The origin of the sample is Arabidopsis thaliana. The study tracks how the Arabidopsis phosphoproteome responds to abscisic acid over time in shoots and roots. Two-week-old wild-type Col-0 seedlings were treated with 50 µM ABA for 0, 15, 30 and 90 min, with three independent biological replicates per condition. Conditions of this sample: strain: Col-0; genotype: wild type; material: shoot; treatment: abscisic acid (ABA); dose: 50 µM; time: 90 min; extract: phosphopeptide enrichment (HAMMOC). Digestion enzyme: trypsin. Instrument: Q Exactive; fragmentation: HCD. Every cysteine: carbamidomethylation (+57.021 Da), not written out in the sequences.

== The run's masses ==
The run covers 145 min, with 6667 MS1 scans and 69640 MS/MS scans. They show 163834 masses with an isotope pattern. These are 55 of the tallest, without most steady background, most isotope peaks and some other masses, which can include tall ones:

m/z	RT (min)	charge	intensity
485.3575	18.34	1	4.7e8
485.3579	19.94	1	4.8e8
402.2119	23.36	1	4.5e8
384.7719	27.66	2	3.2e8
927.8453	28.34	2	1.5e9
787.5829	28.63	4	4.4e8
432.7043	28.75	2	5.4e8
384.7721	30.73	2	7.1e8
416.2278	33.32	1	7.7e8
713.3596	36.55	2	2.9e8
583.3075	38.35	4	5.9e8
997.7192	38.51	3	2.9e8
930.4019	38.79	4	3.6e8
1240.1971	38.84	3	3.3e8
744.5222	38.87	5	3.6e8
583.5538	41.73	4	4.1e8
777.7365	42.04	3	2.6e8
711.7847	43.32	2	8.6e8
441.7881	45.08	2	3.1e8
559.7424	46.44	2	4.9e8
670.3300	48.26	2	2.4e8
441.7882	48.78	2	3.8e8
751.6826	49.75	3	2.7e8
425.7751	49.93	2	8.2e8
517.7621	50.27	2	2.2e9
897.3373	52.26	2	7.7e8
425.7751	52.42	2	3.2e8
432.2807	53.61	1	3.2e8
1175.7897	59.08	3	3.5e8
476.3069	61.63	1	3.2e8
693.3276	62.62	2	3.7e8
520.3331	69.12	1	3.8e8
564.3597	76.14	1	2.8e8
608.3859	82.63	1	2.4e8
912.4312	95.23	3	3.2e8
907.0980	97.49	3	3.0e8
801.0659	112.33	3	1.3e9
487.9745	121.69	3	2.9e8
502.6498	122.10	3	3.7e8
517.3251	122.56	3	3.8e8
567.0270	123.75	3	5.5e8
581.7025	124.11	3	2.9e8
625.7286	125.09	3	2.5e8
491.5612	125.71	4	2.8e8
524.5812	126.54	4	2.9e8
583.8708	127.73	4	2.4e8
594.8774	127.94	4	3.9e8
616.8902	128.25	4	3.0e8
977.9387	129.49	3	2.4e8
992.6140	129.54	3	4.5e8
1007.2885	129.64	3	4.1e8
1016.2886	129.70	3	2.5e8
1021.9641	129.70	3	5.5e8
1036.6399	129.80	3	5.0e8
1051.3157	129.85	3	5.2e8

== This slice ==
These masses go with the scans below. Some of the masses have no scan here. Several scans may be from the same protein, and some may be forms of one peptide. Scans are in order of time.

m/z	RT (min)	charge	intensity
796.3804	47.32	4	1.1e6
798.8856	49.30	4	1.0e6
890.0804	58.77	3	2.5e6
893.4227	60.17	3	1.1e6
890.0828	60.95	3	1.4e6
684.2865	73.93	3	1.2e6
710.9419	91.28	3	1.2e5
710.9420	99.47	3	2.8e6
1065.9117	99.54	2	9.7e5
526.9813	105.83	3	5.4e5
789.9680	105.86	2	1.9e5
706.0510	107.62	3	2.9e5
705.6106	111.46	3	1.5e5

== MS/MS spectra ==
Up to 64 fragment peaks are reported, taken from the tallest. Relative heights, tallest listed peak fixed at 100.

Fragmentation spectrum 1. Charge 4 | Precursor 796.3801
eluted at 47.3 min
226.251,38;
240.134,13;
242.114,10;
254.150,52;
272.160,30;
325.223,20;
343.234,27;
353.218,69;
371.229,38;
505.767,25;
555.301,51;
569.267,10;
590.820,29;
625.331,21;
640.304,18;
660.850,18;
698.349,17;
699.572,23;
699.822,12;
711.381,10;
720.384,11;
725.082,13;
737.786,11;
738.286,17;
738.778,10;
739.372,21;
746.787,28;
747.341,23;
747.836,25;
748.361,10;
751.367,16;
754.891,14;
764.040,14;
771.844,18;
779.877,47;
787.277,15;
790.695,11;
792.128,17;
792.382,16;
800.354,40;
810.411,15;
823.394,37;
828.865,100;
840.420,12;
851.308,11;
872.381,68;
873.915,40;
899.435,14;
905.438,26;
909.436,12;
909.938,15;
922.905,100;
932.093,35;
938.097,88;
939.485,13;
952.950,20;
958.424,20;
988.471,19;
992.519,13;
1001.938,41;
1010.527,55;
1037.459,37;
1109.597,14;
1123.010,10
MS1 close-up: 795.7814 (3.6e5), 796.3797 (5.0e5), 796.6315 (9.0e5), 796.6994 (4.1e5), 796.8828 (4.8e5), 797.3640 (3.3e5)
Fragment ions: internal-PSG 242.11, b3-H2O 254.15, b3 272.16, a4 343.23, b4-H2O 353.22, b4 371.23, y17-H3PO4²⁺ 751.37, y16²⁺ 771.84, y18-H3PO4²⁺ 779.88, p-NH3⁴⁺ 792.13, p-NH3⁴⁺ iso1 792.38, y17²⁺ 800.35, y19-H3PO4²⁺ 823.39, y18²⁺ 828.87, b11 840.42, y19²⁺ 872.38, y20-H3PO4²⁺ 873.92, y21-H3PO4²⁺ 909.44, y21-H3PO4²⁺ iso1 909.94, y20²⁺ 922.91, y33³⁺ 938.10, b12 939.49, y22-H3PO4²⁺ 952.95, y21²⁺ 958.42, y23-H3PO4²⁺ 988.47, b13-H2O 992.52, y22²⁺ 1001.94, b13 1010.53, y23²⁺ 1037.46, b14 1109.60
Possible sequences:
1) LASVPSGGGGGVAVASATSGGGGGGGASAAES(+79.97)KKEEK (confidence 65%)
2) LASVPSGGGGGVAVASATSGGGGGGGAS(+79.97)AAESKKEEK (confidence 25%)
Source protein: Large ribosomal subunit protein P2y (RPP2B, Q9SLF7)

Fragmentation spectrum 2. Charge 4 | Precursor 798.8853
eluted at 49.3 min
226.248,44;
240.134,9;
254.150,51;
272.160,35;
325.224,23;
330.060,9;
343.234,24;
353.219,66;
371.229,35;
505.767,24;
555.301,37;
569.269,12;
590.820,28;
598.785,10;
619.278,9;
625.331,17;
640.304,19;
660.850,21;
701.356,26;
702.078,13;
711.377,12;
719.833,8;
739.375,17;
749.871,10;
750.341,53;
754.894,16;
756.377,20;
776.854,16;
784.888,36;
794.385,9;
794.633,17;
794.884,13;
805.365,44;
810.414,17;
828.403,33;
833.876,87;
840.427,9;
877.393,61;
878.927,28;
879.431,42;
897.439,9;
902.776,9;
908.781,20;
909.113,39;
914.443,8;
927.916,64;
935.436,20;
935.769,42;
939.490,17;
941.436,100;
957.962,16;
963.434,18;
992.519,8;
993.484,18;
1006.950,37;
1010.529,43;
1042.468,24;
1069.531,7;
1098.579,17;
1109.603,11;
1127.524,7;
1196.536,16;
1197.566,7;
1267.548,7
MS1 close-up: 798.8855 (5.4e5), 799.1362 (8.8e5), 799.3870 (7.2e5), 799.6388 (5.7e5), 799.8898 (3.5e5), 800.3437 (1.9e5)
Fragment ions: internal-APA 240.13, b3-H2O 254.15, b3 272.16, a4 343.23, b4-H2O 353.22, b4 371.23, y10²⁺ 598.79, y14²⁺ 719.83, y17-H3PO4²⁺ 756.38, y16²⁺ 776.85, y18-H3PO4²⁺ 784.89, p-H2O⁴⁺ 794.39, p-NH3⁴⁺ 794.63, p-NH3⁴⁺ iso1 794.88, y17²⁺ 805.37, y19-H3PO4²⁺ 828.40, y18²⁺ 833.88, b11 840.43, y19²⁺ 877.39, y20-H3PO4²⁺ 878.93, y20-H3PO4²⁺ iso1 879.43, y21-H3PO4²⁺ 914.44, y20²⁺ 927.92, b12 939.49, y33³⁺ 941.44, y22-H3PO4²⁺ 957.96, y21²⁺ 963.43, b13-H2O 992.52, y23-H3PO4²⁺ 993.48, y22²⁺ 1006.95, b13 1010.53, y23²⁺ 1042.47, y10-H3PO4 1098.58, b14 1109.60, y25²⁺ 1127.52
Possible sequences:
1) LASVPSGGGGGVAVASATSGGGGGGGAPAAES(+79.97)KKEEK (confidence 90%)
Source protein: a variant or close relative of Large ribosomal subunit protein P2y (RPP2B, Q9SLF7)

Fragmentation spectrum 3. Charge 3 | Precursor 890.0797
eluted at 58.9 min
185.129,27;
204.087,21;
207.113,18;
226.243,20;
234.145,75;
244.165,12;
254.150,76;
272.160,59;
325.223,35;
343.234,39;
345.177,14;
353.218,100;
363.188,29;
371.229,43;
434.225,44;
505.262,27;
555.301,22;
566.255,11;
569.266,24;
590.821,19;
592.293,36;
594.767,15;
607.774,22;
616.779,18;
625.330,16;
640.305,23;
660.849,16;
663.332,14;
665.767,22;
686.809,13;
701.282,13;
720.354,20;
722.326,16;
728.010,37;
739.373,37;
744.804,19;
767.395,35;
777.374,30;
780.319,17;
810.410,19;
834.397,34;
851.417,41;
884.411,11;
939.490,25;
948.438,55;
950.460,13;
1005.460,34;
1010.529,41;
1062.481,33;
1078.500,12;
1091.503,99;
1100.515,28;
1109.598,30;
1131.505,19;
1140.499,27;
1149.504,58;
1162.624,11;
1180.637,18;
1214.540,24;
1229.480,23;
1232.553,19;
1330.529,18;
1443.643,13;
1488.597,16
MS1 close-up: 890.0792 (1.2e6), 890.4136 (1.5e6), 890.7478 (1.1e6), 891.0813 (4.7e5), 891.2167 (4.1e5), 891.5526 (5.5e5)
Fragment ions: b2 185.13, y2 234.15, a3 244.17, b3-H2O 254.15, b3 272.16, a4 343.23, y3-H2O 345.18, b4-H2O 353.22, y3 363.19, b4 371.23, y4 434.23, y5 505.26, y15-H3PO4²⁺ 566.26, y6 592.29, y16-H3PO4²⁺ 616.78, y7 663.33, y16²⁺ 665.77, y17²⁺ 701.28, y8 720.35, y18²⁺ 744.80, y9 777.37, y19²⁺ 780.32, y10 834.40, p-NH3³⁺ 884.41, b12 939.49, y12 948.44, y13 1005.46, b13 1010.53, y14 1062.48, y29-H3PO4²⁺ 1100.52, b14 1109.60, y15-H3PO4 1131.51, y29-H2O²⁺ 1140.50, y29²⁺ 1149.50, b15-H2O 1162.62, b15 1180.64, y15 1229.48, y16-H3PO4 1232.55, y16 1330.53, y18 1488.60
Possible sequences:
1) LASVPSGGGGGVAVASATS(+79.97)GGGGGGGASAAESK (confidence 98%)
Source protein: Large ribosomal subunit protein P2y (RPP2B, Q9SLF7)

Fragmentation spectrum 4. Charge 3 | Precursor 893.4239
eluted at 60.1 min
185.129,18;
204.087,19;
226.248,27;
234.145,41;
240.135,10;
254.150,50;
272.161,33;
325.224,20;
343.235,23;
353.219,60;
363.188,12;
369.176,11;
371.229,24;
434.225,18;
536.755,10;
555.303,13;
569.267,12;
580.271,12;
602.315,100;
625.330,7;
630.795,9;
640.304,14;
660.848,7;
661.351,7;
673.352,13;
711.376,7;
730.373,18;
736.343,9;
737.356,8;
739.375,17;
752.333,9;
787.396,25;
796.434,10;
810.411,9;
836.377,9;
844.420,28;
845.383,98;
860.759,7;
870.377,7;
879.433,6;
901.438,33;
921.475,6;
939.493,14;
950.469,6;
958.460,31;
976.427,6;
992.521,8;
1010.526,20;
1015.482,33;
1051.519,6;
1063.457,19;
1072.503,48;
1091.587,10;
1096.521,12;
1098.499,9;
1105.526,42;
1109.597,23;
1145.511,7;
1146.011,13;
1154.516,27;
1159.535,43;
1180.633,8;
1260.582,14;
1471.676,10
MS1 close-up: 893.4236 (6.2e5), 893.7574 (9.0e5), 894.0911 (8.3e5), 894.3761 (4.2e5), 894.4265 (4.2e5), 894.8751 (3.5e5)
Compared with scan 2, the neutral mass is about 514.26 Da lighter. Shared peaks include that scan's b3, b4, b12, b13 and b14. Moved by the same mass, divided by the ion's charge: that scan's y25²⁺ to 870.38 (y21²⁺ here).
Fragment ions: b2 185.13, y2 234.15, internal-APA 240.14, b3-H2O 254.15, b3 272.16, a4 343.24, b4-H2O 353.22, y3 363.19, internal-PAAE 369.18, b4 371.23, y4 434.23, y14²⁺ 536.76, y15²⁺ 580.27, y6 602.32, y16²⁺ 630.80, y7 673.35, y8 730.37, y19-H3PO4²⁺ 736.34, y9 787.40, y10 844.42, p-H3PO4³⁺ 860.76, y21²⁺ 870.38, y11 901.44, b12-H2O 921.48, b12 939.49, y12 958.46, b13-H2O 992.52, b13 1010.53, y13 1015.48, y14 1072.50, b14-H2O 1091.59, y29-H3PO4²⁺ 1105.53, b14 1109.60, y29-H2O²⁺ 1145.51, y29-NH3²⁺ 1146.01, y29²⁺ 1154.52, y15 1159.54, b15 1180.63, y16 1260.58, y19-H3PO4 1471.68
Possible sequences:
1) LASVPSGGGGGVAVAS(+79.97)ATSGGGGGGGAPAAESK (confidence 99%)
Source protein: a variant or close relative of Large ribosomal subunit protein P2y (RPP2B, Q9SLF7)

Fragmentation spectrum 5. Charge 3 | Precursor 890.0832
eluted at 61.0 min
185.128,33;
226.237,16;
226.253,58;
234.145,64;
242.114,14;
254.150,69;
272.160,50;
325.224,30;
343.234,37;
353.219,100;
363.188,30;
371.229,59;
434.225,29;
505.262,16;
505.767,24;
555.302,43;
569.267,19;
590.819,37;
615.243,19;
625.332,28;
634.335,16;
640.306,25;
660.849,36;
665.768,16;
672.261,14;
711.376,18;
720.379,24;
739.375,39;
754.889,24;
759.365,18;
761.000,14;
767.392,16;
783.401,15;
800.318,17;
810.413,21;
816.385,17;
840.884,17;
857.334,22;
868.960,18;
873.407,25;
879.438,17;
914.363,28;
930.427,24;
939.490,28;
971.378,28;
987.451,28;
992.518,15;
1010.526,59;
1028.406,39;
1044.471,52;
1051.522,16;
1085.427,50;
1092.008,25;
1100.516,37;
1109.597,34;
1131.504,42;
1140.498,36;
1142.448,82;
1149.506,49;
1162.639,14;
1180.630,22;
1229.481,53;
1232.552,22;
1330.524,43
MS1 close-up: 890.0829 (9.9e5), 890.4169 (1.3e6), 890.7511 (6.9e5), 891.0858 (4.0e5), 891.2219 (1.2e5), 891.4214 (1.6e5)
The same precursor as scan 3, but 2 min later. A modification may sit on another residue here, which would move the fragments between the two sites. Recurring here: that scan's y2, y3, y4, y5, y15, y16, y16²⁺ and y29²⁺.
Fragment ions: b2 185.13, y2 234.15, internal-PSG 242.11, b3-H2O 254.15, b3 272.16, a4 343.23, b4-H2O 353.22, y3 363.19, b4 371.23, y4 434.23, y5 505.26, y15²⁺ 615.24, y16²⁺ 665.77, y6 672.26, y9-H3PO4 759.37, b10 783.40, y8 800.32, y10-H3PO4 816.39, y9 857.33, y11-H3PO4 873.41, y10 914.36, y12-H3PO4 930.43, b12 939.49, y11 971.38, y13-H3PO4 987.45, b13-H2O 992.52, b13 1010.53, y12 1028.41, y14-H3PO4 1044.47, y13 1085.43, y29-H3PO4²⁺ 1100.52, b14 1109.60, y15-H3PO4 1131.50, y29-H2O²⁺ 1140.50, y14 1142.45, y29²⁺ 1149.51, b15 1180.63, y15 1229.48, y16-H3PO4 1232.55, y16 1330.52
Possible sequences:
1) LASVPSGGGGGVAVASATSGGGGGGGAS(+79.97)AAESK (confidence 99%)
Source protein: Large ribosomal subunit protein P2y (RPP2B, Q9SLF7)

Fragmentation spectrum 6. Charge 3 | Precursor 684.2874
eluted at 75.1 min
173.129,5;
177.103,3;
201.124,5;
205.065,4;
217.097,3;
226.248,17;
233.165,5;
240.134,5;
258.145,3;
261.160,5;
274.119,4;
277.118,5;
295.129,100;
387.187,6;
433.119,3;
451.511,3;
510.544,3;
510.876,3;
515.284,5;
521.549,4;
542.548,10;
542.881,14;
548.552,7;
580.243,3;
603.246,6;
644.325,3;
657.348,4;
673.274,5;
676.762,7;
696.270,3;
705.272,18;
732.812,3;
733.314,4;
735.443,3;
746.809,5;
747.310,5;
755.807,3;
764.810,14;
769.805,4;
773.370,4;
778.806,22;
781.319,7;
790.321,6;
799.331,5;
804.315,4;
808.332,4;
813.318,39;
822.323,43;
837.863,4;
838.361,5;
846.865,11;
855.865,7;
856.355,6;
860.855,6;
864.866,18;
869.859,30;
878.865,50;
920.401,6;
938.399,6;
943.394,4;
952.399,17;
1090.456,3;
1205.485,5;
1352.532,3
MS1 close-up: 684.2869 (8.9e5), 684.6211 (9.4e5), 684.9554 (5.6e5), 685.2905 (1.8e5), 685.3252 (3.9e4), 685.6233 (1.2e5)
Fragment ions: internal-SL-CO 173.13, internal-SL 201.12, internal-M(+15.99)G 205.07, internal-LF-CO 233.17, b2-H2O 240.13, b2 258.15, internal-LF 261.16, y2-H2O 277.12, y2 295.13, b3 387.19, internal-SDDD 433.12, b4 515.28, b10²⁺ 603.25, b5 644.33, b11²⁺ 676.76, b12-H2O²⁺ 696.27, b12²⁺ 705.27, b13-H2O²⁺ 769.81, b6 773.37, b13²⁺ 778.81, b14-H2O²⁺ 813.32, b14²⁺ 822.32, b15-H2O²⁺ 869.86, b15²⁺ 878.87, y8-H2O 943.39, b16²⁺ 952.40, b9 1090.46, b10 1205.49
Possible sequences:
1) KEEKEESDDDM(+15.99)GFSLFE (confidence 99%)
Source protein: Large ribosomal subunit protein P2y (RPP2B, Q9SLF7) (or a close relative)

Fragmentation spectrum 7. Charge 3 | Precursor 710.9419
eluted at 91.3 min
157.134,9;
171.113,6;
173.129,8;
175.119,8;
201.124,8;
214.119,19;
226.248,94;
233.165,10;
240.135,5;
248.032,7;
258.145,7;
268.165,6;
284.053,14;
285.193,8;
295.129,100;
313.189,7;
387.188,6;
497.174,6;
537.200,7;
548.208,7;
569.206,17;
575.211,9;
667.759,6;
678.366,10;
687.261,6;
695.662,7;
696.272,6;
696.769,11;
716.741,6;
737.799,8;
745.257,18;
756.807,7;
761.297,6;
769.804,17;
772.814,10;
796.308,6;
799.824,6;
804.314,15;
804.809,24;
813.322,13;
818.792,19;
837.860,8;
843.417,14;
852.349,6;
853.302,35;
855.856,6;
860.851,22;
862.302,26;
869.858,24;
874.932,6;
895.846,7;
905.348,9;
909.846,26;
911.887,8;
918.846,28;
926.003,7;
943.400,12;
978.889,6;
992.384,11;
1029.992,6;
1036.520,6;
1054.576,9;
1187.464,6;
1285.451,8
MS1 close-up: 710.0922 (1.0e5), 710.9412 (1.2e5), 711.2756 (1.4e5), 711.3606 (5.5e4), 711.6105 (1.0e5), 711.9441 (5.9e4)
Relative to scan 6, this peptide measures about 79.96 Da heavier. Recurring here: that scan's b2, b3 and y2. Shifted by that mass, divided by the ion's charge: that scan's b10 to 1285.45, b11²⁺ to 716.74, b12²⁺ to 745.26, b13²⁺ to 818.79, b14²⁺ to 862.30.
Fragment ions: internal-SL-CO 173.13, internal-SL 201.12, b2-H2O 240.14, b2 258.15, y2 295.13, b3 387.19, b11-H3PO4²⁺ 667.76, b12-H3PO4²⁺ 696.27, b11²⁺ 716.74, b12²⁺ 745.26, b13-H3PO4²⁺ 769.80, b14-H3PO4²⁺ 813.32, b13²⁺ 818.79, b14-H2O²⁺ 853.30, b14²⁺ 862.30, b15-H3PO4²⁺ 869.86, b15-H2O²⁺ 909.85, b15²⁺ 918.85, b16²⁺ 992.38, b10-H3PO4 1187.46, b10 1285.45
Possible sequences:
1) KEEKEES(+79.97)DDDM(+15.99)GFSLFE (confidence 99%)
Source protein: Large ribosomal subunit protein P2y (RPP2B, Q9SLF7) (or a close relative)

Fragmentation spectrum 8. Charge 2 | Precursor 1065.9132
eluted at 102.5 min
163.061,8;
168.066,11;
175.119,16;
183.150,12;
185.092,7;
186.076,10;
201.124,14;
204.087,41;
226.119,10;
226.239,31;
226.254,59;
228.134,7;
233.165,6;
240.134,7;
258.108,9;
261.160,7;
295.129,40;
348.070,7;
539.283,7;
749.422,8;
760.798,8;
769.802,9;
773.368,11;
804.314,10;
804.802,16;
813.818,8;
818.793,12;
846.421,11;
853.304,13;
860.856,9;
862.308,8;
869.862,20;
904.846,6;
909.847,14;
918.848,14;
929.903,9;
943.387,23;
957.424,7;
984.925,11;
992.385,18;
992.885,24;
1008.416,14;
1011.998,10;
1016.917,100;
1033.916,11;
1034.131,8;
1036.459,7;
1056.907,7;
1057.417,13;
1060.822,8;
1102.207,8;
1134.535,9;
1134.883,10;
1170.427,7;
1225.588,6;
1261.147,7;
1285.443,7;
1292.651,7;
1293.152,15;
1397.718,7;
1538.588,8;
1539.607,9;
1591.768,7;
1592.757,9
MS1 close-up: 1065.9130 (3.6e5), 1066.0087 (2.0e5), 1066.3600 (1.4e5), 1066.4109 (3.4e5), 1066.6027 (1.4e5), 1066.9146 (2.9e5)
The same neutral mass as scan 7, at another charge, but 11 min later. Recurring here: scan 7's b10, b13²⁺, b14²⁺, b15²⁺, b16²⁺ and y2.
Fragment ions: b2-H2O 240.13, y2 295.13, b13-H3PO4²⁺ 769.80, b6 773.37, b13²⁺ 818.79, b14-H2O²⁺ 853.30, b14²⁺ 862.31, b15-H3PO4²⁺ 869.86, b15-H2O²⁺ 909.85, b15²⁺ 918.85, y8-H2O 943.39, b8-H3PO4 957.42, b16²⁺ 992.39, b16²⁺ iso1 992.89, p-H3PO4²⁺ 1016.92, p-CH4SO²⁺ 1033.92, p-H2O²⁺ 1056.91, p-H2O²⁺ iso1 1057.42, b9 1170.43, b10 1285.44, b13-H3PO4 1538.59
Possible sequences:
1) KEEKEES(+79.97)DDDM(+15.99)GFSLFE (confidence 99%)
Source protein: Large ribosomal subunit protein P2y (RPP2B, Q9SLF7) (or a close relative)

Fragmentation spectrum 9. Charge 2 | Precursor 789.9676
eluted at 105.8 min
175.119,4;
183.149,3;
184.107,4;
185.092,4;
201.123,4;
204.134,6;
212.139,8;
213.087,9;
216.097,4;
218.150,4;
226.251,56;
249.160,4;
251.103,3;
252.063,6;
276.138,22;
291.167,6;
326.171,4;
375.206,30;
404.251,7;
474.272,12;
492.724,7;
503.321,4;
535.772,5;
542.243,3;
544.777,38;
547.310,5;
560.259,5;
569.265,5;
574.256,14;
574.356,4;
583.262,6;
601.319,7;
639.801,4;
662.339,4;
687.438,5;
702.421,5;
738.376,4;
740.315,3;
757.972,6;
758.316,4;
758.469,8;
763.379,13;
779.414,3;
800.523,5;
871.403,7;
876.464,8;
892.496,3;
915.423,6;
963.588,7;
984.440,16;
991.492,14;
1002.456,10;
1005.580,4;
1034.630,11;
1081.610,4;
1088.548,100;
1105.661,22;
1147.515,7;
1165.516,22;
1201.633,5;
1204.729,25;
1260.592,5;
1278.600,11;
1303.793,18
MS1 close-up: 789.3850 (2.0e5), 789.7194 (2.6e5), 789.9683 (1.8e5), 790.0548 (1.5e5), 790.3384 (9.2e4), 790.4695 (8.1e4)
Fragment ions: y2 204.13, b2-CH4SO 212.14, b2 276.14, y3 291.17, b3 375.21, y4 404.25, b4 474.27, y5 503.32, y6 574.36, y7 687.44, p-CH4SO²⁺ 757.97, p-CH4SO²⁺ iso1 758.47, b7 779.41, y8 800.52, b8 892.50, y9 963.59, b9 1005.58, y10 1034.63, y11 1105.66, y12 1204.73, y13 1303.79
Possible sequences:
1) M(+15.99)KVVAAYLLAVLSGK (confidence 99%)
Source protein: Large ribosomal subunit protein P2y (RPP2B, Q9SLF7)

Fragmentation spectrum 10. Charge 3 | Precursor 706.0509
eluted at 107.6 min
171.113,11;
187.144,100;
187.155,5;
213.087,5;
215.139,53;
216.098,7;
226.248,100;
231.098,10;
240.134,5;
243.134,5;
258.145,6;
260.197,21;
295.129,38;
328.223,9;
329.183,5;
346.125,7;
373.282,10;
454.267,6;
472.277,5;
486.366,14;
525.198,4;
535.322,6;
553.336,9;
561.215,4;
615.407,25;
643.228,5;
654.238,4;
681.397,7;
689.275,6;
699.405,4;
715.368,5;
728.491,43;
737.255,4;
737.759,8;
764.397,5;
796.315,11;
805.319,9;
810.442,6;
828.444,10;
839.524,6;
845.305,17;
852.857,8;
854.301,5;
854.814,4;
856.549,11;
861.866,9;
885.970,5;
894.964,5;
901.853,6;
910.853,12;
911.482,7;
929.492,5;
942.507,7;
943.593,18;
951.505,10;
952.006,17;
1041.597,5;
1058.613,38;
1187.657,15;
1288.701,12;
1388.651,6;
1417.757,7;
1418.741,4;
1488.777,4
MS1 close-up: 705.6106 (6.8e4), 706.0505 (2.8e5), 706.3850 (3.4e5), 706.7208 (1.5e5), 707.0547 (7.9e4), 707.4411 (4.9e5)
Fragment ions: internal-LG 171.11, y3²⁺ 187.14, internal-ET-H2O 213.09, b2 215.14, internal-SQ 216.10, internal-ET 231.10, internal-LGS-H2O 240.13, internal-IE 243.13, internal-LGS 258.15, y2 260.20, b3 328.22, internal-SQI 329.18, internal-TED 346.13, y3 373.28, b5-H2O 454.27, b5 472.28, y4 486.37, b6-H2O 553.34, y5 615.41, b8-H2O 681.40, b8 699.41, y6 728.49, y14-H2O²⁺ 764.40, b9-H2O 810.44, b9 828.44, y7-NH3 839.52, y7 856.55, y17-H2O²⁺ 885.97, y17²⁺ 894.96, b10-H2O 911.48, b10 929.49, y18-H2O²⁺ 942.51, y8 943.59, y18²⁺ 951.51, y18²⁺ iso1 952.01, y9 1058.61, y10 1187.66, y11 1288.70, b14 1388.65, y12 1417.76, y13 1488.78
Possible sequences:
1) TILGSVGAETEDSQIELLLK (confidence 99%)
Source protein: Large ribosomal subunit protein P2y (RPP2B, Q9SLF7)

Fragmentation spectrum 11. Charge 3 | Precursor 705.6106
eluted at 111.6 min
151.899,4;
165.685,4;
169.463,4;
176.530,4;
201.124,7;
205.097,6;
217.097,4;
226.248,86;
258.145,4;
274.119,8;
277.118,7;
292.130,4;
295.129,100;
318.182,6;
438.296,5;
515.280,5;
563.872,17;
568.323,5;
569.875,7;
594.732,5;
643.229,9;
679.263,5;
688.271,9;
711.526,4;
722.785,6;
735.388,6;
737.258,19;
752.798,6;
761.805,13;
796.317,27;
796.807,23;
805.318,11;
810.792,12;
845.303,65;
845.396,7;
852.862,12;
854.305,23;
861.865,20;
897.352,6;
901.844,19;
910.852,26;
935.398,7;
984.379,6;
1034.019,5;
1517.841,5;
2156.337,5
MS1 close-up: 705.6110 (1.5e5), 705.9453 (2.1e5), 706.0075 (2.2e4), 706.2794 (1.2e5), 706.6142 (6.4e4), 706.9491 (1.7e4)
Against scan 7, this peptide measures about 15.99 Da lighter. The peaks in common include that scan's b2 and y2. Shifted by that mass, divided by the ion's charge: scan 7's b12²⁺ to 737.26, b13²⁺ to 810.79, b14²⁺ to 854.31, b15²⁺ to 910.85, b16²⁺ to 984.38.
Fragment ions: internal-SL 201.12, internal-GF 205.10, b2 258.15, internal-GFS-H2O 274.12, y2-H2O 277.12, internal-GFS 292.13, y2 295.13, b4 515.28, b10²⁺ 643.23, b12-H3PO4²⁺ 688.27, b12²⁺ 737.26, b13-H3PO4²⁺ 761.81, b14-H3PO4²⁺ 805.32, b13²⁺ 810.79, b14-H2O²⁺ 845.30, b14²⁺ 854.31, b15-H3PO4²⁺ 861.87, b15-H2O²⁺ 901.84, b15²⁺ 910.85, b16-H3PO4²⁺ 935.40, b16²⁺ 984.38
Possible sequences:
1) KEEKEES(+79.97)DDDMGFSLFE (confidence 99%)
Source protein: Large ribosomal subunit protein P2y (RPP2B, Q9SLF7) (or a close relative)

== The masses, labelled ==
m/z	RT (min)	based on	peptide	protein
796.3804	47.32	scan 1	LASVPSGGGGGVAVASATSGGGGGGGASAAES(+79.97)KKEEK (site uncertain)	RPP2B
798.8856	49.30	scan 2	LASVPSGGGGGVAVASATSGGGGGGGAPAAES(+79.97)KKEEK	a variant or close relative of RPP2B
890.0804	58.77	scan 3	LASVPSGGGGGVAVASATS(+79.97)GGGGGGGASAAESK	RPP2B
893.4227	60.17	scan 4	LASVPSGGGGGVAVAS(+79.97)ATSGGGGGGGAPAAESK	a variant or close relative of RPP2B
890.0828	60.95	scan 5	LASVPSGGGGGVAVASATSGGGGGGGAS(+79.97)AAESK	RPP2B
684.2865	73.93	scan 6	KEEKEESDDDM(+15.99)GFSLFE	RPP2B (or a close relative)
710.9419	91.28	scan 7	KEEKEES(+79.97)DDDM(+15.99)GFSLFE	RPP2B (or a close relative)
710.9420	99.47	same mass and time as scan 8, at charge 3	KEEKEES(+79.97)DDDM(+15.99)GFSLFE	RPP2B (or a close relative)
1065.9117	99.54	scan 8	KEEKEES(+79.97)DDDM(+15.99)GFSLFE	RPP2B (or a close relative)
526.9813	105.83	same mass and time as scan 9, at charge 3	M(+15.99)KVVAAYLLAVLSGK	RPP2B
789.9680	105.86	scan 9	M(+15.99)KVVAAYLLAVLSGK	RPP2B
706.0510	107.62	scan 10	TILGSVGAETEDSQIELLLK	RPP2B
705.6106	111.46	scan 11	KEEKEES(+79.97)DDDMGFSLFE	RPP2B (or a close relative)

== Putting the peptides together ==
- Scans 1, 2, 3, 4, 5, 6, 7, 8, 9, 10 and 11: 7 peptides of Large ribosomal subunit protein P2y (RPP2B, Q9SLF7) or of its close relatives.